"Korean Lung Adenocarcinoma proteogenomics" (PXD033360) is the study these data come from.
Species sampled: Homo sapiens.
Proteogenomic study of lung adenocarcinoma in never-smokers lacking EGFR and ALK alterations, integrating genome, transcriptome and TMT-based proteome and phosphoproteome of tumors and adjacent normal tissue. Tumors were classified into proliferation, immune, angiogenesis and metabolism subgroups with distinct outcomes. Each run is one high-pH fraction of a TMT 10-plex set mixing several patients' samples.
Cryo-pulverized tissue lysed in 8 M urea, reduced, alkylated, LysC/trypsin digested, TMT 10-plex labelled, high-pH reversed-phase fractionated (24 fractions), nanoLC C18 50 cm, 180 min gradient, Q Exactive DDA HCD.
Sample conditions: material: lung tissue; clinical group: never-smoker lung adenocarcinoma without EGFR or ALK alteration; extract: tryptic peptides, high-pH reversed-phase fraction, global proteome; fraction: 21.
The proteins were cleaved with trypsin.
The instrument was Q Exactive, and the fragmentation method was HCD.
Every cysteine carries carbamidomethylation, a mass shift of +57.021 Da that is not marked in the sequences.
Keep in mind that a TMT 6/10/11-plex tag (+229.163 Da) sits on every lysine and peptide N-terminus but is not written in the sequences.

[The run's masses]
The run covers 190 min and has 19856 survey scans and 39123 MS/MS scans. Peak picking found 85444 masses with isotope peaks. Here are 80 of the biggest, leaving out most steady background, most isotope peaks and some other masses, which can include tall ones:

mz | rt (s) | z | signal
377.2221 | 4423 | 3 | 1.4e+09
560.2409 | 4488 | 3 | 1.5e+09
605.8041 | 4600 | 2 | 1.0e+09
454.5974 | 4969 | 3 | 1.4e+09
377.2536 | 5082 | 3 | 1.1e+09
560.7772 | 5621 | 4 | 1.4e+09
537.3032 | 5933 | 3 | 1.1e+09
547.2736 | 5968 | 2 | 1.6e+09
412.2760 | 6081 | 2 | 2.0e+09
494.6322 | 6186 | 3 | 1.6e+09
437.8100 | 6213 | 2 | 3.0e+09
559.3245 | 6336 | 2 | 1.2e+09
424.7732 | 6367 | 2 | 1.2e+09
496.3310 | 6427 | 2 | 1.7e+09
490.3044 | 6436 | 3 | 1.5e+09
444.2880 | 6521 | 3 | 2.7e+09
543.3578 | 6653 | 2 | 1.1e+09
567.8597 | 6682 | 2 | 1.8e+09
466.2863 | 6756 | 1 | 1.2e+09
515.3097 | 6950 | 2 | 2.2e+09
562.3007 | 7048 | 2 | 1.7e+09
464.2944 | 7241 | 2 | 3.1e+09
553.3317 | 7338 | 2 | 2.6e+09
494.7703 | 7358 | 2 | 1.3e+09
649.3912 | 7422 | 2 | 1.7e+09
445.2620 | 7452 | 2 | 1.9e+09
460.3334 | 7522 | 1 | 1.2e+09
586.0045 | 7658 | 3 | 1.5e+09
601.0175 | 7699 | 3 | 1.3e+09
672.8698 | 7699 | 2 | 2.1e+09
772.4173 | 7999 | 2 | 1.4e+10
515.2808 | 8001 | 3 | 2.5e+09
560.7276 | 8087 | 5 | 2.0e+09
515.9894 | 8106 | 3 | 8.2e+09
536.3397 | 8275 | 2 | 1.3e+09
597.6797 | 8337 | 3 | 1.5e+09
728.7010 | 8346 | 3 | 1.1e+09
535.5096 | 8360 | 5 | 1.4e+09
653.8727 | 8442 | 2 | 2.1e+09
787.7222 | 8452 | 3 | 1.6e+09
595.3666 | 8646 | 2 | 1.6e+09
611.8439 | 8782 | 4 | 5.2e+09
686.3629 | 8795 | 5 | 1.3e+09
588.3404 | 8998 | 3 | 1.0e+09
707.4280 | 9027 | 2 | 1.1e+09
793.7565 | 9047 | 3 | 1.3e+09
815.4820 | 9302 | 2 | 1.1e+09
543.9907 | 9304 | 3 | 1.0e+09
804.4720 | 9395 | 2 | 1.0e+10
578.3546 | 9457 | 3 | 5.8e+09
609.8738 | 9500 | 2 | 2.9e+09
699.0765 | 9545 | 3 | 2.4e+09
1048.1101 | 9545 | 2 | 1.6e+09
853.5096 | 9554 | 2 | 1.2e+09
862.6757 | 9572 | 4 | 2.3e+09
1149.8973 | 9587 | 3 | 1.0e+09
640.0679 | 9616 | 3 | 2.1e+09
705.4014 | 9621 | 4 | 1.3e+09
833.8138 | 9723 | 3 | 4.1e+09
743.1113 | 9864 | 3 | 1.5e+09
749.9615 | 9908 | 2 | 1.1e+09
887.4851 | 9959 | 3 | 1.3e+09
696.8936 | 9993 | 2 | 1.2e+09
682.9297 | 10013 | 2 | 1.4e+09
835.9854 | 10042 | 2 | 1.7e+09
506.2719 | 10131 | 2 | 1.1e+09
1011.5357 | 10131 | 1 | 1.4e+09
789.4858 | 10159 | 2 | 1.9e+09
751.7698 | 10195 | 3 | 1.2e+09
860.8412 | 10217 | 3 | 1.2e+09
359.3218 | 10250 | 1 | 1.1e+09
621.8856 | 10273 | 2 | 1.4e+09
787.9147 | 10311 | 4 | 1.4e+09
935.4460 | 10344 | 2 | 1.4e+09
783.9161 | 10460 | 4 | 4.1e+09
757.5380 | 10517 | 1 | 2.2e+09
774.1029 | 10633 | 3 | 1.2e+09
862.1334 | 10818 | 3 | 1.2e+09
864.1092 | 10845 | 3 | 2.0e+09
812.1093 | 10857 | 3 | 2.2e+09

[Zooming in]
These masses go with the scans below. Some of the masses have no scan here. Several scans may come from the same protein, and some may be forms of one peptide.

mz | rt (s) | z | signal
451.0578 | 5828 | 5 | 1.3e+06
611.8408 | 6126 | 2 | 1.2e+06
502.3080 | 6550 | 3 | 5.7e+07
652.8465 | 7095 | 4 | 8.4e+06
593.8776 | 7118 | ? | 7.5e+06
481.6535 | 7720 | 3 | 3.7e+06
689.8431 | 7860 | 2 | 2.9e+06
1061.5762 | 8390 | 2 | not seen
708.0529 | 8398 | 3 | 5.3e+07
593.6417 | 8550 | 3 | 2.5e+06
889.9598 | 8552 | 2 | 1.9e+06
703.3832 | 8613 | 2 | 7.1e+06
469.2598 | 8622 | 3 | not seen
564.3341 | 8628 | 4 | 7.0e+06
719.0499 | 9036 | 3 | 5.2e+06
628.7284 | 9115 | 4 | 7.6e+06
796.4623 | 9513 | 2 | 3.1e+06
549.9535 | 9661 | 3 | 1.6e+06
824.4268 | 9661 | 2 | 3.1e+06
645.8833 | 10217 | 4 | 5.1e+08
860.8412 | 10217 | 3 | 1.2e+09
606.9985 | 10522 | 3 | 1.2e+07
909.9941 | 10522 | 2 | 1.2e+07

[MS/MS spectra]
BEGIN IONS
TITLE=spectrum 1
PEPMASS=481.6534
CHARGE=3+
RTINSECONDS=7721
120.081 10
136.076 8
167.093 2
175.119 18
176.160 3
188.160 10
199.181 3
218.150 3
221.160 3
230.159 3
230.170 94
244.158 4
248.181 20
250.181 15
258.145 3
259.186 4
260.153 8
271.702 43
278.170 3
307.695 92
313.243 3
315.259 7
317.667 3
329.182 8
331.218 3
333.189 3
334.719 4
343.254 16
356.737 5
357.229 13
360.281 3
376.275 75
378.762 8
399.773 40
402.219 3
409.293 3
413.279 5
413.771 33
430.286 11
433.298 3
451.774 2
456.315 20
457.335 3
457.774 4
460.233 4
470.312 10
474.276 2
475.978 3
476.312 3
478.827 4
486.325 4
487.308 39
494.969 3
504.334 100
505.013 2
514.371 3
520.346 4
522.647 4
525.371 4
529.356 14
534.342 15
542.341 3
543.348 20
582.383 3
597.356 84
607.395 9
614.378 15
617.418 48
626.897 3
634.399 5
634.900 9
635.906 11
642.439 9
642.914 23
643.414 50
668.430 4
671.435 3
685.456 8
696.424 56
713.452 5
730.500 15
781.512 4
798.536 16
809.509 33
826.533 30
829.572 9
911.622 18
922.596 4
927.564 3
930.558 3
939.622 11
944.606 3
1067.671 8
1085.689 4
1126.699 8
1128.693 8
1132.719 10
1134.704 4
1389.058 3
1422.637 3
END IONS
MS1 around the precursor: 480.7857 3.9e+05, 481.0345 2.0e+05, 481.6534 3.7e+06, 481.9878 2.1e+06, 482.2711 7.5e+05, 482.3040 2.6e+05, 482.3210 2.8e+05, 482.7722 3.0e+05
ID: IRDVLIQK (prob. 0.99)
From: Protein IMPACT (IMPACT, Q9P2X3)
Marked peaks:
intact tag 230.17
y2-NH3^2+ 244.16
b2^2+ 250.18
b3^2+ 307.70
a1 315.26
b1 343.25
b4^2+ 357.23
y1 376.28
b5^2+ 413.77
b6^2+ 470.31
precursor-NH3^3+ 475.98
precursor-NH3^3+ M+1 476.31
y2-H2O 486.33
y2-NH3 487.31
y2 504.33
b7^2+ 534.34
y7-NH3^2+ 542.34
b3-NH3 597.36
b3 614.38
y3 617.42
a4 685.46
b4-NH3 696.42
b4 713.45
y4 730.50
a5 798.54
b5-NH3 809.51
b5 826.53
y5 829.57
a6 911.62
b6-NH3 922.60
y6-NH3 927.56
b6 939.62
y6 944.61
b7 1067.67

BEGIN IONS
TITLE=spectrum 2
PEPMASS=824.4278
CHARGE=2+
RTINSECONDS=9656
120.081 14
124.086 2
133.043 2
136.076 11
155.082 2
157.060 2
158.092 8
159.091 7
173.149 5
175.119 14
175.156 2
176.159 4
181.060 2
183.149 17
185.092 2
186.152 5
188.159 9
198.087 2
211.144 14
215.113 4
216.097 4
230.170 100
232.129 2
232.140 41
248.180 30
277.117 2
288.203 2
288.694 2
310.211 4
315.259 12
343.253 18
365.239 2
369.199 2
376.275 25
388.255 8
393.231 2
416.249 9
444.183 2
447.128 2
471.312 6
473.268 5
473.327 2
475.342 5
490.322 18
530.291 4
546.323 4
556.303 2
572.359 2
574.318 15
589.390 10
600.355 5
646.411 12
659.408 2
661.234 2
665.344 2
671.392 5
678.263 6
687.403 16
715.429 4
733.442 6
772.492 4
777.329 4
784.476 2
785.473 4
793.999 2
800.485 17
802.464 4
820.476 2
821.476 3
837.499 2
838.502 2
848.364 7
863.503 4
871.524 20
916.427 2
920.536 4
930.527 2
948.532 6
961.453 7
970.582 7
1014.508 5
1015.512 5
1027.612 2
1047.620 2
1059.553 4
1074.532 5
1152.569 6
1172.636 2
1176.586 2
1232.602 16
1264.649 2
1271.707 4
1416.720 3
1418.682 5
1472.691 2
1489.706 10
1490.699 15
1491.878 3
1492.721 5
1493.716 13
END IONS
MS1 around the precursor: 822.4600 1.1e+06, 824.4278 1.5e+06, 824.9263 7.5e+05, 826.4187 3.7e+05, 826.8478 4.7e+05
ID: WGTLLAVGCNDGR (prob. 0.99)
From: Retinoblastoma-binding protein 5 (RBBP5, Q15291)
Marked peaks:
imm(C(cam)) 133.04
y1-NH3 158.09
imm(W) 159.09
y1 175.12
y2-NH3 215.11
intact tag 230.17
y2 232.14
a1 388.26
b1 416.25
y4-NH3 444.18
int. GCND 447.13
b2 473.27
a3 546.32
b3-H2O 556.30
b3 574.32
a4 659.41
y6-NH3 661.23
y6 678.26
b4 687.40
a5 772.49
y7 777.33
b5 800.49
y8 848.36
b6 871.52
y9 961.45
b7 970.58
b8 1027.61
y10 1074.53
y12 1232.60
b11 1416.72

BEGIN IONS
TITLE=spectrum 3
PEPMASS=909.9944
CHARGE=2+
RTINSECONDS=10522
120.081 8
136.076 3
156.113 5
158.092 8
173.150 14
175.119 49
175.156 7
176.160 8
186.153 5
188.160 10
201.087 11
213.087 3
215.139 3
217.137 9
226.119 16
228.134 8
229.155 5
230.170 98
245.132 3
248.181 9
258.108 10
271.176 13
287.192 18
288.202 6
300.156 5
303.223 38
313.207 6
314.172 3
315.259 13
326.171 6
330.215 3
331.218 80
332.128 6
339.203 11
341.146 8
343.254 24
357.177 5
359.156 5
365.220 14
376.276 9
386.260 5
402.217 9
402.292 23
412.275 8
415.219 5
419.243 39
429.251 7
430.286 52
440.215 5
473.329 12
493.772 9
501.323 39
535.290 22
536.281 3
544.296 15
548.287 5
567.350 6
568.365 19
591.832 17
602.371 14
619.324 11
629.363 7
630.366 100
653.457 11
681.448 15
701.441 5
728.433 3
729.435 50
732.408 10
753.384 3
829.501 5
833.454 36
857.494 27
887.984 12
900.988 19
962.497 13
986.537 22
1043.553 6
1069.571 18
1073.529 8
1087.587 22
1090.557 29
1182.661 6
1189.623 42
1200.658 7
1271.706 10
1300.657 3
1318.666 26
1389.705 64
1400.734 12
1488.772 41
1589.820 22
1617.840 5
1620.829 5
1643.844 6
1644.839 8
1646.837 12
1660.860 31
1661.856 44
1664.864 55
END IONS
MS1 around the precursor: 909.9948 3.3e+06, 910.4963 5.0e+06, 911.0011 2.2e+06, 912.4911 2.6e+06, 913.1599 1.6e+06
ID: TVAEVQETLAEMIR (prob. 0.99)
From: Gem-associated protein 5 (GEMIN5, Q8TEQ6)
Marked peaks:
y1-NH3 158.09
y1 175.12
int. AE 201.09
int. TL 215.14
int. MI-CO 217.14
int. VQ 228.13
intact tag 230.17
int. MI 245.13
int. QE 258.11
y2-NH3 271.18
y2 288.20
int. VAE 300.16
a1 303.22
int. LAE 314.17
b1 331.22
int. AEM 332.13
int. QET-H2O 341.15
int. EVQ 357.18
int. QET 359.16
y3-NH3 402.22
a2 402.29
b2-H2O 412.28
int. ETLA 415.22
y3 419.24
b2 430.29
a3 473.33
b3 501.32
y4 548.29
a4 602.37
y5 619.32
b4 630.37
a5 701.44
b5 729.44
y6 732.41
a6 829.50
y7 833.45
b6 857.49
precursor-H2O^2+ 900.99
y8 962.50
b7 986.54
b8-H2O 1069.57
y9-NH3 1073.53
b8 1087.59
y9 1090.56
b9-H2O 1182.66
y10 1189.62
b9 1200.66
b10 1271.71
y11-H2O 1300.66
y11 1318.67
y12 1389.71
y13 1488.77

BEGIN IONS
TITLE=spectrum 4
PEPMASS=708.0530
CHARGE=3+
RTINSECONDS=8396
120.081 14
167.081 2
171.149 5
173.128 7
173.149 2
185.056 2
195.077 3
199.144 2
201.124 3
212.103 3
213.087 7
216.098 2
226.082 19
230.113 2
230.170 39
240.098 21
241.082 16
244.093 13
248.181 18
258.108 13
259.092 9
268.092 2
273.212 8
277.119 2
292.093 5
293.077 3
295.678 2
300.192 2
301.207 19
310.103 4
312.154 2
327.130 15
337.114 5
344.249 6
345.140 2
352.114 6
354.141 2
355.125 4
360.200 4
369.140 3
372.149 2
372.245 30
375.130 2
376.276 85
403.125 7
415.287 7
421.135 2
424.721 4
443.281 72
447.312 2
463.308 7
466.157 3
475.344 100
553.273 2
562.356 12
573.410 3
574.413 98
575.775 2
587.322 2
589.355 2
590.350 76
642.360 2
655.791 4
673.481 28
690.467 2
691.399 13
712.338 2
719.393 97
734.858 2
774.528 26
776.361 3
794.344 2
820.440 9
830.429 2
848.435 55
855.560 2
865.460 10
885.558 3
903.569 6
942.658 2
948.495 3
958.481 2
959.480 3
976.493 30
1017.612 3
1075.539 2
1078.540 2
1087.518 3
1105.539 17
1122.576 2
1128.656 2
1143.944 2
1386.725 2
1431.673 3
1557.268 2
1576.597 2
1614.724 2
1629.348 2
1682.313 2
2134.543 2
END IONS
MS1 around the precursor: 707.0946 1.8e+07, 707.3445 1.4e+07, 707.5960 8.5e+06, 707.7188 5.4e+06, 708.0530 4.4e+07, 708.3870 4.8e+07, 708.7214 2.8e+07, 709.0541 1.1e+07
ID: AAAFEEQENETVVVK (prob. 0.99)
From: Talin-1 (TLN1, Q9Y490)
Marked peaks:
imm(F) 120.08
int. VV-CO 171.15
int. TV-CO 173.13
int. VV 199.14
int. TV 201.12
int. EN-CO 216.10
int. EN-H2O 226.08
int. EQ-CO 230.11
intact tag 230.17
int. EQ-H2O 240.10
int. EE-H2O 241.08
int. EN 244.09
int. EQ 258.11
int. EE 259.09
a1 273.21
int. FE 277.12
int. TVV 300.19
b1 301.21
int. NET-H2O 327.13
a2 344.25
int. NET 345.14
int. QEN-H2O 354.14
int. QEN 372.15
b2 372.25
y1 376.28
a3 415.29
b3 443.28
y2 475.34
a4 562.36
y3 574.41
b4 590.35
y4 673.48
a5 691.40
b5 719.39
y5 774.53
a6 820.44
b6-H2O 830.43
b6 848.44
y6-H2O 885.56
y6 903.57
a7 948.50
b7-H2O 958.48
b7 976.49
y7 1017.61
b8-H2O 1087.52
b8 1105.54
y8-H2O 1128.66
y10-NH3 1386.73

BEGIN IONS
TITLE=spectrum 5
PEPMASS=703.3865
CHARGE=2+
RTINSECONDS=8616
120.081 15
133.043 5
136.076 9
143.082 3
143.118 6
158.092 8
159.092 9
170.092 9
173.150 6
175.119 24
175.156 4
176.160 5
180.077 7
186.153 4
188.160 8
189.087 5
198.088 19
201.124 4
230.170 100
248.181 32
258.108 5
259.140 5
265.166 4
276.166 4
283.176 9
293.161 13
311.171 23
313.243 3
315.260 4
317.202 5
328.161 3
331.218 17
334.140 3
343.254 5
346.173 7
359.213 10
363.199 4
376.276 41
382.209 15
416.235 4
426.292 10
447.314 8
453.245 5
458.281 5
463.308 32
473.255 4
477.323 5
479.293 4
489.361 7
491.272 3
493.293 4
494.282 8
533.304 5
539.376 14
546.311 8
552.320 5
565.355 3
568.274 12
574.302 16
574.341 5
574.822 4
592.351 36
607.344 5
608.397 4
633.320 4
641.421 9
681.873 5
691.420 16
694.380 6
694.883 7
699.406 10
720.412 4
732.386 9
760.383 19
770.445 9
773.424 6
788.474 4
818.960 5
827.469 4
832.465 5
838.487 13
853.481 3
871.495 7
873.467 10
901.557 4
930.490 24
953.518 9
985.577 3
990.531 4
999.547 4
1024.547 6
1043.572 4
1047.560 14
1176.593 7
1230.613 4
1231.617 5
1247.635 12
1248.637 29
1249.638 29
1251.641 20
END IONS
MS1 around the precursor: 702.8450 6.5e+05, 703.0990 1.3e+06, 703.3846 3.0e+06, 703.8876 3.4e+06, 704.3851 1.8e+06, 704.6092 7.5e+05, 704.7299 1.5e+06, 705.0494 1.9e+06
ID: EGGTWLGISTR (prob. 0.99)
From: Transport and Golgi organization protein 2 homolog (TANGO2, Q6ICL3)
Marked peaks:
y1-NH3 158.09
imm(W) 159.09
y1 175.12
intact tag 230.17
y2-NH3 259.14
y2 276.17
a1 331.22
y3-NH3 346.17
b1 359.21
y3 363.20
b2 416.24
b3 473.26
y5 533.30
a4 546.31
b4 574.30
precursor-H2O^2+ 694.38
precursor-H2O^2+ M+1 694.88
a5 732.39
b5 760.38
y7 832.47
b6 873.47
b7 930.49
y9 990.53
b8 1043.57
y10 1047.56

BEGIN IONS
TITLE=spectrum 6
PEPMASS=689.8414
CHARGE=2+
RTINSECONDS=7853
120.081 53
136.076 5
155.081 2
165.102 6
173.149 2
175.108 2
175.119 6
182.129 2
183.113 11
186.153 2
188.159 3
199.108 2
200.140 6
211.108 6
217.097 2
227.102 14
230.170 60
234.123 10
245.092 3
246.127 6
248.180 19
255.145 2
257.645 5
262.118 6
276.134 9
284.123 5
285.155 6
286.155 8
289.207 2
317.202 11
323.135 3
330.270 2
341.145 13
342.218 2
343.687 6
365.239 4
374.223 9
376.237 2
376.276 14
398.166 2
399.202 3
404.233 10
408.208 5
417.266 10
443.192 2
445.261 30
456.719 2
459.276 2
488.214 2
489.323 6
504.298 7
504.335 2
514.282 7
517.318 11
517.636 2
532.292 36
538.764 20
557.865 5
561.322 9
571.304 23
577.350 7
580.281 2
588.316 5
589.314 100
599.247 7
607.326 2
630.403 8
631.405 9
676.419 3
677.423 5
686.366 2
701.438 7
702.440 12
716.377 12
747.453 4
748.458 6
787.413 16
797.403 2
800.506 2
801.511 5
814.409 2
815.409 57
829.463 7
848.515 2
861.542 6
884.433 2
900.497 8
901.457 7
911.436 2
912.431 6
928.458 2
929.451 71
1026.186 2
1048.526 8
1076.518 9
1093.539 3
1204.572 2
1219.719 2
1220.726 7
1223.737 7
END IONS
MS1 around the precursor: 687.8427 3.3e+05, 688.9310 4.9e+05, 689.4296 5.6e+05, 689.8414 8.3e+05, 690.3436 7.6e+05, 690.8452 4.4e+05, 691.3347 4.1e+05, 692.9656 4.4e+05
ID: SGASGPENFQVG (prob. 0.99)
From: Talin-1 (TLN1, Q9Y490)
Marked peaks:
imm(F) 120.08
int. GP 155.08
y2 175.11
int. PE-CO 199.11
int. PE 227.10
intact tag 230.17
int. NF-CO 234.12
int. NF 262.12
int. FQ 276.13
int. GPE 284.12
y3-H2O 285.16
a1 289.21
b1 317.20
int. PEN-H2O 323.14
int. PEN 341.15
b2 374.22
int. GPEN 398.17
a3 417.27
b3 445.26
int. PENF 488.21
a4 504.30
b4-H2O 514.28
b4 532.29
a5 561.32
b5-H2O 571.30
b5 589.31
b6 686.37
a7 787.41
b7-H2O 797.40
b7 815.41
a8 901.46
b8-H2O 911.44
b8-NH3 912.43
b8 929.45
a9 1048.53
b9 1076.52
b10 1204.57

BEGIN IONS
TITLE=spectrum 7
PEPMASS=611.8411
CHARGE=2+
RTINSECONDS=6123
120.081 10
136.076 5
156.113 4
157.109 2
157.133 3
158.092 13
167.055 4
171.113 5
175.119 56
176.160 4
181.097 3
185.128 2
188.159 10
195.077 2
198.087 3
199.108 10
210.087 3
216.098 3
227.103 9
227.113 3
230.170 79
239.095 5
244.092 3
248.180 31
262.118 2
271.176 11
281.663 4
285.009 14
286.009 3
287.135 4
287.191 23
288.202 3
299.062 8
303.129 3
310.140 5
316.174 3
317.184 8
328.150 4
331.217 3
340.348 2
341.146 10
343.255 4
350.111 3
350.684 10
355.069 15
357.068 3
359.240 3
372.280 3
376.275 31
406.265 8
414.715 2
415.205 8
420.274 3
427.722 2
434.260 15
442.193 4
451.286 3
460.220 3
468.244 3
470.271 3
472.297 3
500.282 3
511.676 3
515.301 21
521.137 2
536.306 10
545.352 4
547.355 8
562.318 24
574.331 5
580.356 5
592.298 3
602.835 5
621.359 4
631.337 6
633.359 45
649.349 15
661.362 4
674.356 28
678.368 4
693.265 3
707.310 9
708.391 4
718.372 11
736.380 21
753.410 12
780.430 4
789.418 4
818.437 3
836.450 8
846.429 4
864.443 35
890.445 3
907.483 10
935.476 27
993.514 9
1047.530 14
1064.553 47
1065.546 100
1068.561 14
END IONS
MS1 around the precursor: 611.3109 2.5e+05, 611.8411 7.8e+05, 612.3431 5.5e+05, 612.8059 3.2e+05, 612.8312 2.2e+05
ID: GFQSSQALR (prob. 0.99)
From: Dual oxidase 2 (DUOX2, Q9NRD8)
Marked peaks:
imm(F) 120.08
y1-H2O 157.11
y1-NH3 158.09
y1 175.12
intact tag 230.17
y2-NH3 271.18
int. SQA 287.14
b1 287.19
y2 288.20
int. QSS 303.13
y3 359.24
a2 406.27
b2 434.26
y4-NH3 470.27
b3 562.32
y5 574.33
precursor-H2O^2+ 602.84
a4 621.36
b4-H2O 631.34
b4 649.35
y6 661.36
a5 708.39
b5-H2O 718.37
b5 736.38
y7 789.42
a6 836.45
b6-H2O 846.43
b6 864.44
a7 907.48
b7 935.48

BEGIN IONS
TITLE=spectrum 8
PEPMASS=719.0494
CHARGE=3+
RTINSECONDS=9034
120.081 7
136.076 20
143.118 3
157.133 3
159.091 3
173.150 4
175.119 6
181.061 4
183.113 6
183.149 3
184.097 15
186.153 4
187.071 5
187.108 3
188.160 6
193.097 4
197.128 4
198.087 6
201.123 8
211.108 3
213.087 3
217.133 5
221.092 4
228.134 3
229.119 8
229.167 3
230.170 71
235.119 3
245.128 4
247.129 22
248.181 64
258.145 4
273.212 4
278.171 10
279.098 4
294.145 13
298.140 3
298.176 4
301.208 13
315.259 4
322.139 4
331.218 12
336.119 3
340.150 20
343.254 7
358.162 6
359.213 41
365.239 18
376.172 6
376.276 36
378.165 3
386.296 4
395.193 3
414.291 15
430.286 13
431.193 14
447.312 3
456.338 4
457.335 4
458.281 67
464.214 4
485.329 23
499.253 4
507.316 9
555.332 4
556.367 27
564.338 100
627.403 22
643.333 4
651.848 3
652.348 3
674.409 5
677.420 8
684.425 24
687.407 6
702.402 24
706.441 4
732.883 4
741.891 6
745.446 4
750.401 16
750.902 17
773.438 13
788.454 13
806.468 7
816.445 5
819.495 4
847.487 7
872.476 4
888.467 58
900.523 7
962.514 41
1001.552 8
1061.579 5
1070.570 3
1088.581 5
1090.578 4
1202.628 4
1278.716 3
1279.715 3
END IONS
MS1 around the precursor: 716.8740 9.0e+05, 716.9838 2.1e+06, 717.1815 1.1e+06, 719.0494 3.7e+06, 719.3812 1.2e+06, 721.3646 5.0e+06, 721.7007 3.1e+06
ID: EVPFADLSNM(+15.99)EIGMK (prob. 0.90)
From: Scaffold protein ILK (ILK, Q13418)
Marked peaks:
imm(F) 120.08
intact tag 230.17
a1 331.22
b1 359.21
y1 376.28
a2 430.29
int. PFAD 431.19
b2 458.28
y2 507.32
b3 555.33
y3 564.34
a4 674.41
y4 677.42
b4 702.40
a5 745.45
b5 773.44
y5-H2O 788.45
y5 806.47
b6 888.47
b7 1001.55
b8-H2O 1070.57
b8 1088.58
y8-CH4SO 1090.58
b9 1202.63

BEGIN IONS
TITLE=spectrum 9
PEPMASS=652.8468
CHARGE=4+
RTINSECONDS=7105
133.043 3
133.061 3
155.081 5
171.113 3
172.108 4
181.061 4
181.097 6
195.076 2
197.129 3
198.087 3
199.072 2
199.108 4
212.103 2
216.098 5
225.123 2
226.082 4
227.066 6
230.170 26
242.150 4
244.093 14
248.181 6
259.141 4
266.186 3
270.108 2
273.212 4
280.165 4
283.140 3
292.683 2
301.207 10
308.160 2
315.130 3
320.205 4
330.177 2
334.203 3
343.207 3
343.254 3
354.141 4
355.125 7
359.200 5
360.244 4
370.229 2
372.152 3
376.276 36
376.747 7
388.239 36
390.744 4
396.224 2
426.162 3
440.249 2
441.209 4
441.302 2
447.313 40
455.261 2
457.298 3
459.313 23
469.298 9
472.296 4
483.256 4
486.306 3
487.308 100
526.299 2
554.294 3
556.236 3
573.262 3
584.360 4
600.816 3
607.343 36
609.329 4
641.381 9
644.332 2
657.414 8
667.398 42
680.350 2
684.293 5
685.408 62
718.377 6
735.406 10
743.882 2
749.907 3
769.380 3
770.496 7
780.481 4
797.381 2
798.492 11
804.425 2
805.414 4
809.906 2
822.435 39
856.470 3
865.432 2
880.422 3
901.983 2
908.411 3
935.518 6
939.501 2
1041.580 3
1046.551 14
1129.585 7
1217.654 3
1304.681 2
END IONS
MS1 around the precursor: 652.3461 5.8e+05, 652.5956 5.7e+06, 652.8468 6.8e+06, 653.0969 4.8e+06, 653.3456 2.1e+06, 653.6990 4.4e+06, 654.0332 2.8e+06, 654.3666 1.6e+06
ID: ASVPTIQDQASAM(+15.99)QLSQCAK (prob. 0.90)
From: Talin-1 (TLN1, Q9Y490)
Marked peaks:
imm(C(cam)) 133.04
int. PT-CO 171.11
int. PT-H2O 181.10
int. VP 197.13
int. SQ-H2O 198.09
int. PT 199.11
int. SQ 216.10
intact tag 230.17
int. IQ 242.15
int. QD 244.09
a1 273.21
b1 301.21
int. DQA 315.13
a2 360.24
b2-H2O 370.23
int. QDQ 372.15
y1 376.28
b2 388.24
int. PTIQ 440.25
y2 447.31
a3 459.31
b3-H2O 469.30
b3 487.31
b4 584.36
y3 607.34
a5 657.41
b5-H2O 667.40
b5 685.41
y4-NH3 718.38
y4 735.41
a6 770.50
b6-H2O 780.48
b6 798.49
y5-H2O 804.43
y5-NH3 805.41
y5 822.44
y6 935.52
b8 1041.58
y7-NH3 1046.55
y9-CH4SO 1217.65
precursor^2+ 1304.68

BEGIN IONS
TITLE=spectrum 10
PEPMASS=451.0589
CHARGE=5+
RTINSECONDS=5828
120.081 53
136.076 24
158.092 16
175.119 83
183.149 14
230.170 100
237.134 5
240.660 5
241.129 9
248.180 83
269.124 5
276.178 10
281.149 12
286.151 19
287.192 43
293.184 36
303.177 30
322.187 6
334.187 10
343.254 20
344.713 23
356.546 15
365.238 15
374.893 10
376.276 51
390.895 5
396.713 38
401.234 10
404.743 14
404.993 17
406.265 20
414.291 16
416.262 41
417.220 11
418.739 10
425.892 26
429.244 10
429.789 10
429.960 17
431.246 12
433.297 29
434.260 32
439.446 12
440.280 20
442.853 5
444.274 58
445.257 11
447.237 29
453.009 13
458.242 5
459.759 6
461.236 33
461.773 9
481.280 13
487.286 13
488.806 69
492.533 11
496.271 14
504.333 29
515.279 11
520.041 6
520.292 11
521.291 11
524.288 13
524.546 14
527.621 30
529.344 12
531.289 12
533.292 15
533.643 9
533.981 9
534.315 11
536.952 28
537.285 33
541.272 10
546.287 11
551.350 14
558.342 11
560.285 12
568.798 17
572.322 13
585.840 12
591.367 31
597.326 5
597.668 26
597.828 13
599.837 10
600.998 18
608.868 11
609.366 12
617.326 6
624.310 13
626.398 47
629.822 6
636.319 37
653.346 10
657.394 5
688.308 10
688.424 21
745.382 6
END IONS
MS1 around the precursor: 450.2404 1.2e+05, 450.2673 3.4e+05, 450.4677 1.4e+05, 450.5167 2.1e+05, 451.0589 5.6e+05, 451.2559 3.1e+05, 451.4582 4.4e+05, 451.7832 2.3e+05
ID: GFSDREPTRPPRPILQR (prob. 0.99)
From: OTU domain-containing protein 7B (OTUD7B, Q6GQQ9)
Marked peaks:
imm(F) 120.08
y1-NH3 158.09
y1 175.12
intact tag 230.17
y2-NH3 286.15
b1 287.19
y2 303.18
b5^2+ 396.71
a2 406.27
y3 416.26
b9^3+ 425.89
b2 434.26
y7^2+ 440.28
y11^3+ 444.27
b10^3+ 458.24
b6^2+ 461.24
y12^3+ 487.29
y8^2+ 488.81
b3 521.29
y4 529.34
y9-NH3^2+ 558.34
b8^2+ 560.29
y10-NH3^2+ 608.87
y5-NH3 609.37
y5 626.40
b9-NH3^2+ 629.82
b4 636.32
y11-NH3^2+ 657.39

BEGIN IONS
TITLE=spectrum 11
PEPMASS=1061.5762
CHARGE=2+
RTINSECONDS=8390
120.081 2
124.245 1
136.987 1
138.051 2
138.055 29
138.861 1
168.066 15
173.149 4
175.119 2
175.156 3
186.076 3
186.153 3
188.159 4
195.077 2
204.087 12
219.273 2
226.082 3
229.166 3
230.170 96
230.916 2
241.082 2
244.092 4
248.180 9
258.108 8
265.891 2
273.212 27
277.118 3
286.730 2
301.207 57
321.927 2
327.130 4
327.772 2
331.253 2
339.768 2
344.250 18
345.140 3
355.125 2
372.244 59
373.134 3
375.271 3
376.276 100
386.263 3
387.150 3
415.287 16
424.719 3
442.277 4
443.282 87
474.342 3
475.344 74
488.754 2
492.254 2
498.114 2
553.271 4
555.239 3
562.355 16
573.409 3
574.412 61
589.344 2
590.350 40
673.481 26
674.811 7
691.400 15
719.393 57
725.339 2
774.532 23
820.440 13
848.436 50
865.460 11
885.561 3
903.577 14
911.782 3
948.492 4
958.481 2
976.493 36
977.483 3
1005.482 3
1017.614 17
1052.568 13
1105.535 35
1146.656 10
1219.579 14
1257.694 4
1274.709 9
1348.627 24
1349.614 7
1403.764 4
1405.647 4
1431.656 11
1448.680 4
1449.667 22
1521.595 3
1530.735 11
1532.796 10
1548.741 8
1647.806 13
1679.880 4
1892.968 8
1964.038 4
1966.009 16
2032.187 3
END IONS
The same neutral mass as scan 4, at another charge and at about the same time. Shared peaks include that scan's b8, y1, y2, y3, y4, y5, y6 and y7.
ID: AAAFEEQENETVVVK (prob. 0.99)
From: Talin-1 (TLN1, Q9Y490)
Marked peaks:
imm(F) 120.08
int. EN-H2O 226.08
intact tag 230.17
int. EN 244.09
int. EQ 258.11
a1 273.21
int. FE 277.12
b1 301.21
int. NET-H2O 327.13
a2 344.25
int. NET 345.14
int. ENE-H2O 355.13
b2 372.24
int. ENE 373.13
y1 376.28
int. EEQ 387.15
a3 415.29
b3 443.28
y2 475.34
a4 562.36
y3 574.41
b4 590.35
y4 673.48
a5 691.40
b5 719.39
y5 774.53
a6 820.44
b6 848.44
y6-H2O 885.56
y6 903.58
a7 948.49
b7-H2O 958.48
b7 976.49
y7 1017.61
precursor-H2O^2+ 1052.57
b8 1105.54
y8 1146.66
b9 1219.58
y9-NH3 1257.69
y9 1274.71
b10 1348.63
y10 1403.76
b11-H2O 1431.66
b11 1449.67
b12-H2O 1530.74
y11 1532.80
b12 1548.74
b13 1647.81
y12 1679.88

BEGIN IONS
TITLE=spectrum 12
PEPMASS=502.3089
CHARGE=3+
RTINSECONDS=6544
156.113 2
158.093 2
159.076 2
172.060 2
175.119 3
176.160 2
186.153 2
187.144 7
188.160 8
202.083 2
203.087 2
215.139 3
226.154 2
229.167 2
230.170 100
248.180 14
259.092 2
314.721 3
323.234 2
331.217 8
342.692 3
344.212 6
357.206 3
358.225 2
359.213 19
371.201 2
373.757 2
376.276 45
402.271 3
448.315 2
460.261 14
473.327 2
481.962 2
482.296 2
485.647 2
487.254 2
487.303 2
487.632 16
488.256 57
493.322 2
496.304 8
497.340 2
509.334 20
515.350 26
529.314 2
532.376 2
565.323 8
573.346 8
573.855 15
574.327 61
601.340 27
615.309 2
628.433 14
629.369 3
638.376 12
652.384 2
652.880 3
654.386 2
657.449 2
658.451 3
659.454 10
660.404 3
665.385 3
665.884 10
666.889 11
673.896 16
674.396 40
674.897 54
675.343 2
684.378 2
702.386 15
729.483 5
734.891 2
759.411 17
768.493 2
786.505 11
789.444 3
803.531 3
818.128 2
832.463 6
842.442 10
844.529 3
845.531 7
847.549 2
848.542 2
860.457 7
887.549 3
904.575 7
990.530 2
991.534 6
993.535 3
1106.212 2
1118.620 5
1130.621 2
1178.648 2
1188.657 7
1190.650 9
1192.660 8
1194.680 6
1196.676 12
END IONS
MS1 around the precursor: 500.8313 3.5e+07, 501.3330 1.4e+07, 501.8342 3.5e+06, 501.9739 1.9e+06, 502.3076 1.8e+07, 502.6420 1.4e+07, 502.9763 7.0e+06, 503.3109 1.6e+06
ID: EEITGTLRK (prob. 0.99)
From: Talin-1 (TLN1, Q9Y490)
Marked peaks:
intact tag 230.17
y3-NH3^2+ 314.72
y3^2+ 323.23
a1 331.22
b1 359.21
y4^2+ 373.76
y1 376.28
y5^2+ 402.27
a2 460.26
b2 488.26
precursor-H2O^3+ 496.30
y7^2+ 509.33
y2-NH3 515.35
y2 532.38
b8^2+ 565.32
a3 573.35
y8^2+ 573.86
b3 601.34
y3-NH3 628.43
a4 674.40
b4-H2O 684.38
b4 702.39
y4-NH3 729.48
b5 759.41
y5-NH3 786.51
y5 803.53
a6 832.46
b6-H2O 842.44
b6 860.46
y6-NH3 887.55
y6 904.58

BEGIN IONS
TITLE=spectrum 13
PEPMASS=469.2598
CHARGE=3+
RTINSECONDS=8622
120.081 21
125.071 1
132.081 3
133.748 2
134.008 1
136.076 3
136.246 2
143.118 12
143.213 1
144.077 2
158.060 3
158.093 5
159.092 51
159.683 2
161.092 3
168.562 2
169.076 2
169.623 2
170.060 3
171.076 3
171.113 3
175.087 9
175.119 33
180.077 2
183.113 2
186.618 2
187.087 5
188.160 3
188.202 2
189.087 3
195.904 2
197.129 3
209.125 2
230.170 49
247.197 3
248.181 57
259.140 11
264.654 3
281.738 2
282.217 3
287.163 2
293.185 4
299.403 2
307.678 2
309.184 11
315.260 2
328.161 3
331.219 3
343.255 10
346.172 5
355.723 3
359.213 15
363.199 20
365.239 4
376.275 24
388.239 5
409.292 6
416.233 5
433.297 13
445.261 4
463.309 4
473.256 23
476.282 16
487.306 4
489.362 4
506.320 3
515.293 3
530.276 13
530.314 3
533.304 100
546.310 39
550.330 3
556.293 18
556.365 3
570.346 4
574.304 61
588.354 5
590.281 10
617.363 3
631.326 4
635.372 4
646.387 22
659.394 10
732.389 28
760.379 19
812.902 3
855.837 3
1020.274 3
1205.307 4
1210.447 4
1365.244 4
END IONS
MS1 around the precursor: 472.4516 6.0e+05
Same neutral mass as scan 5, in a different charge state and at about the same time. Shared peaks include that scan's b1, b2, b3, b4, b5, y1, y3 and y5.
ID: EGGTWLGISTR (prob. 0.99)
From: Transport and Golgi organization protein 2 homolog (TANGO2, Q6ICL3)
Marked peaks:
int. LG-CO 143.12
y1-NH3 158.09
imm(W) 159.09
int. ST-CO 161.09
int. ST-H2O 171.08
int. LG 171.11
y1 175.12
int. ST 189.09
intact tag 230.17
y2-NH3 259.14
a1 331.22
y3-NH3 346.17
b1 359.21
y3 363.20
a2 388.24
b2 416.23
a3 445.26
b3 473.26
y4 476.28
y5-H2O 515.29
y5 533.30
a4 546.31
b4-H2O 556.29
b4 574.30
y6 646.39
a5 732.39
b5 760.38

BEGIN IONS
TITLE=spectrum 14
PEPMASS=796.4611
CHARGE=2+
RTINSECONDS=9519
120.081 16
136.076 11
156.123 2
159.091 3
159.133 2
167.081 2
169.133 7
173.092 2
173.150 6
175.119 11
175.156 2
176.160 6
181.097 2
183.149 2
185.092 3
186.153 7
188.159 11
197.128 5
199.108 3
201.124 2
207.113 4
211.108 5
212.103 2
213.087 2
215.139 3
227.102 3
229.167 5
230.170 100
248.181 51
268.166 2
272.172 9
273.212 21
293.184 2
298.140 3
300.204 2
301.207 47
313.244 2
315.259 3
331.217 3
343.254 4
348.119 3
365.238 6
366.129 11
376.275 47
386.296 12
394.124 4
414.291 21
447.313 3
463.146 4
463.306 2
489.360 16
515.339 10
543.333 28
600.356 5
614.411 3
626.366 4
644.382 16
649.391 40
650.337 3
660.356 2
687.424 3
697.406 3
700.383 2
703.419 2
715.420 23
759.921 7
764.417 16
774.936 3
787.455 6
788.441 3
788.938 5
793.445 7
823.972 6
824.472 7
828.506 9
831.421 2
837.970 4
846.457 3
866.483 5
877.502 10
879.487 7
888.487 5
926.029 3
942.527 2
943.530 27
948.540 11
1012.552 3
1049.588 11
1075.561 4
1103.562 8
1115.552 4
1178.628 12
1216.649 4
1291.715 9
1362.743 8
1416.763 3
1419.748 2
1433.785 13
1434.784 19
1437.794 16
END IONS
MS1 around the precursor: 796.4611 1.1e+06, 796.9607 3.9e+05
ID: AIETALDCLK (prob. 0.99)
From: Transformation/transcription domain-associated protein (TRRAP, Q9Y4A5)
Marked peaks:
int. TA 173.09
intact tag 230.17
a1 273.21
b1 301.21
y1 376.28
a2 386.30
b2 414.29
y2 489.36
a3 515.34
b3 543.33
b4-H2O 626.37
b4 644.38
y3 649.39
a5 687.42
b5-H2O 697.41
b5 715.42
y4 764.42
precursor-H2O^2+ 787.46
b6 828.51
y5 877.50
b7 943.53
y6 948.54
y7 1049.59
a8 1075.56
b8 1103.56
y8 1178.63
b9 1216.65
y9 1291.72

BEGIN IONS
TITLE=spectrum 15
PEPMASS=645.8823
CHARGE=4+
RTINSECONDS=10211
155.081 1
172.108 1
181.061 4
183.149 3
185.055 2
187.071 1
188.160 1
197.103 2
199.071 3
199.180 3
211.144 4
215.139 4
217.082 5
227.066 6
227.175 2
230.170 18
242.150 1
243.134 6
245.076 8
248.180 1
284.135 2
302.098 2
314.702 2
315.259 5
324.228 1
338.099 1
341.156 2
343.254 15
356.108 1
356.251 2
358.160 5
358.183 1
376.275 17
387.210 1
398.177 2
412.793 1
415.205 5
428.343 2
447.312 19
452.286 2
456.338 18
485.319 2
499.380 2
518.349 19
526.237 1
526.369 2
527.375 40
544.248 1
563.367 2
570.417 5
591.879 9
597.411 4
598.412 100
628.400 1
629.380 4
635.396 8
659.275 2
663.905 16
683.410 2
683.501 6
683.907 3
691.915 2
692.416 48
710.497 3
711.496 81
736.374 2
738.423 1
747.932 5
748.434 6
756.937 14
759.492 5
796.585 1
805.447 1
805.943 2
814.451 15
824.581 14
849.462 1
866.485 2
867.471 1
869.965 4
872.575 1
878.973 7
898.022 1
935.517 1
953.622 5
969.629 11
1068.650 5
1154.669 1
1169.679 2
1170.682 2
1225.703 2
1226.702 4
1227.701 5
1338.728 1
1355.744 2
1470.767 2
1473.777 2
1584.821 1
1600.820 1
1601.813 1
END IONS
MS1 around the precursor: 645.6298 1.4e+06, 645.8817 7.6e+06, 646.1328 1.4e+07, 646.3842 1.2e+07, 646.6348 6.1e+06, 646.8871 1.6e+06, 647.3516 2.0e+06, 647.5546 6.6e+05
ID: LLAALLEDEGGSGRPLLQAAK (prob. 0.99)
From: Talin-1 (TLN1, Q9Y490)
Marked peaks:
int. PL-CO 183.15
int. EG 187.07
int. LL-CO 199.18
int. PL 211.14
int. LE-CO 215.14
int. ED-CO 217.08
int. ED-H2O 227.07
int. LL 227.18
intact tag 230.17
int. LQ 242.15
int. LE 243.13
int. ED 245.08
int. DEG 302.10
a1 315.26
int. PLL 324.23
b1 343.25
int. LED 358.16
int. GSGR 358.18
y1 376.28
a2 428.34
y2 447.31
int. PLLQ 452.29
b2 456.34
y7^2+ 485.32
a3 499.38
y3 518.35
b3 527.38
y8^2+ 563.37
a4 570.42
y9^2+ 591.88
b4 598.41
y4-H2O 628.40
y4-NH3 629.38
y10^2+ 635.40
y11^2+ 663.91
y12-H2O^2+ 683.41
a5 683.50
y12-NH3^2+ 683.91
y12^2+ 692.42
b5 711.50
y13-H2O^2+ 747.93
y13-H2O^2+ M+1 748.43
y13^2+ 756.94
y5 759.49
a6 796.59
y14-H2O^2+ 805.45
y14-NH3^2+ 805.94
y14^2+ 814.45
b6 824.58
y15-H2O^2+ 869.97
y6 872.58
y15^2+ 878.97
y16^2+ 935.52
b7 953.62
y7 969.63
b8 1068.65

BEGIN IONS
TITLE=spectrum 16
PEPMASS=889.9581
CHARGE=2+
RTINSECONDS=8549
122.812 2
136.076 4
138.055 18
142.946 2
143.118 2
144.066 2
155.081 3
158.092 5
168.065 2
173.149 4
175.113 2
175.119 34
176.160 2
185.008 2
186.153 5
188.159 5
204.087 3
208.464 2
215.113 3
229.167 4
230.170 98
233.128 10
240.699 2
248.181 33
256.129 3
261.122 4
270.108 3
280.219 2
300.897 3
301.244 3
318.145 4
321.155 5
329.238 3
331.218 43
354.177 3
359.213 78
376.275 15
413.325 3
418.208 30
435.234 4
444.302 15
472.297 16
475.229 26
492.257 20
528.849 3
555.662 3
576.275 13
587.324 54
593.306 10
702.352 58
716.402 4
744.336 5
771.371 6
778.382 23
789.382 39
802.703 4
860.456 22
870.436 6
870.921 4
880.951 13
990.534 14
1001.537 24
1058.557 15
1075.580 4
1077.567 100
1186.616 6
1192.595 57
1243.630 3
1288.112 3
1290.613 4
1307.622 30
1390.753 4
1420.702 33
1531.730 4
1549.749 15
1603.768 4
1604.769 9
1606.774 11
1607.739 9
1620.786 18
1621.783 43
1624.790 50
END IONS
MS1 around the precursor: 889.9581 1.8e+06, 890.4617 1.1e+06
ID: EIDDSVLGQTGPYR (prob. 0.99)
From: Mitochondrial import inner membrane translocase subunit TIM44 (TIMM44, O43615)
Marked peaks:
imm(Y) 136.08
int. GP 155.08
y1-NH3 158.09
y1 175.12
intact tag 230.17
int. PY-CO 233.13
int. TGP 256.13
int. PY 261.12
int. GPY 318.15
y2-NH3 321.16
a1 331.22
b1 359.21
y3-NH3 418.21
y3 435.23
a2 444.30
b2 472.30
y4-NH3 475.23
y4 492.26
y5-NH3 576.28
b3 587.32
y5 593.31
b4 702.35
b5-H2O 771.37
y7 778.38
b5 789.38
b6-H2O 870.44
precursor-H2O^2+ 880.95
y9 990.53
b7 1001.54
b8 1058.56
y10 1077.57
b9 1186.62
y11 1192.60
y12 1307.62
y13 1420.70

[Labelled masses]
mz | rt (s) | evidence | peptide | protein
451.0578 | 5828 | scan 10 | GFSDREPTRPPRPILQR | OTUD7B
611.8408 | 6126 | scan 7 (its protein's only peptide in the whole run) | GFQSSQALR | DUOX2 (rests on one peptide)
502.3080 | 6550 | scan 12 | EEITGTLRK | TLN1
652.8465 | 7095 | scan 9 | ASVPTIQDQASAM(+15.99)QLSQCAK | TLN1
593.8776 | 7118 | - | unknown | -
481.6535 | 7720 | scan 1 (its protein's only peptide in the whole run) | IRDVLIQK | IMPACT (rests on one peptide)
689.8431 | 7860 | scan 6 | SGASGPENFQVG | TLN1
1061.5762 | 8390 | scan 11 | AAAFEEQENETVVVK | TLN1
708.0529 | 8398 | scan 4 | AAAFEEQENETVVVK | TLN1
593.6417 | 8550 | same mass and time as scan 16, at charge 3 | EIDDSVLGQTGPYR | TIMM44
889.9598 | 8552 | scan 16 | EIDDSVLGQTGPYR | TIMM44
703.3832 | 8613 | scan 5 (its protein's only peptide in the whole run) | EGGTWLGISTR | TANGO2 (rests on one peptide)
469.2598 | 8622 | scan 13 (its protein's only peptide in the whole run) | EGGTWLGISTR | TANGO2 (rests on one peptide)
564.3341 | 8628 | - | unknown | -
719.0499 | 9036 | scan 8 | EVPFADLSNM(+15.99)EIGMK | ILK
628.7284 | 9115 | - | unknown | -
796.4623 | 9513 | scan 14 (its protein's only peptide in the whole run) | AIETALDCLK | TRRAP (rests on one peptide)
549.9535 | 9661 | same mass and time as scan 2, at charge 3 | WGTLLAVGCNDGR | RBBP5
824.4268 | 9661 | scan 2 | WGTLLAVGCNDGR | RBBP5
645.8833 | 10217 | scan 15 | LLAALLEDEGGSGRPLLQAAK | TLN1
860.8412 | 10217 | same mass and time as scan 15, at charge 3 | LLAALLEDEGGSGRPLLQAAK | TLN1
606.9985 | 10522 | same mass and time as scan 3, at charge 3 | TVAEVQETLAEMIR | GEMIN5
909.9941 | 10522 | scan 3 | TVAEVQETLAEMIR | GEMIN5

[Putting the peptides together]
- Scans 4, 6, 9, 11, 12 and 15: 5 peptides of Talin-1 (TLN1, Q9Y490). These scans cover residues 139-147, 455-466, 593-613, 1006-1025 and 2477-2491 of its 2541 residues.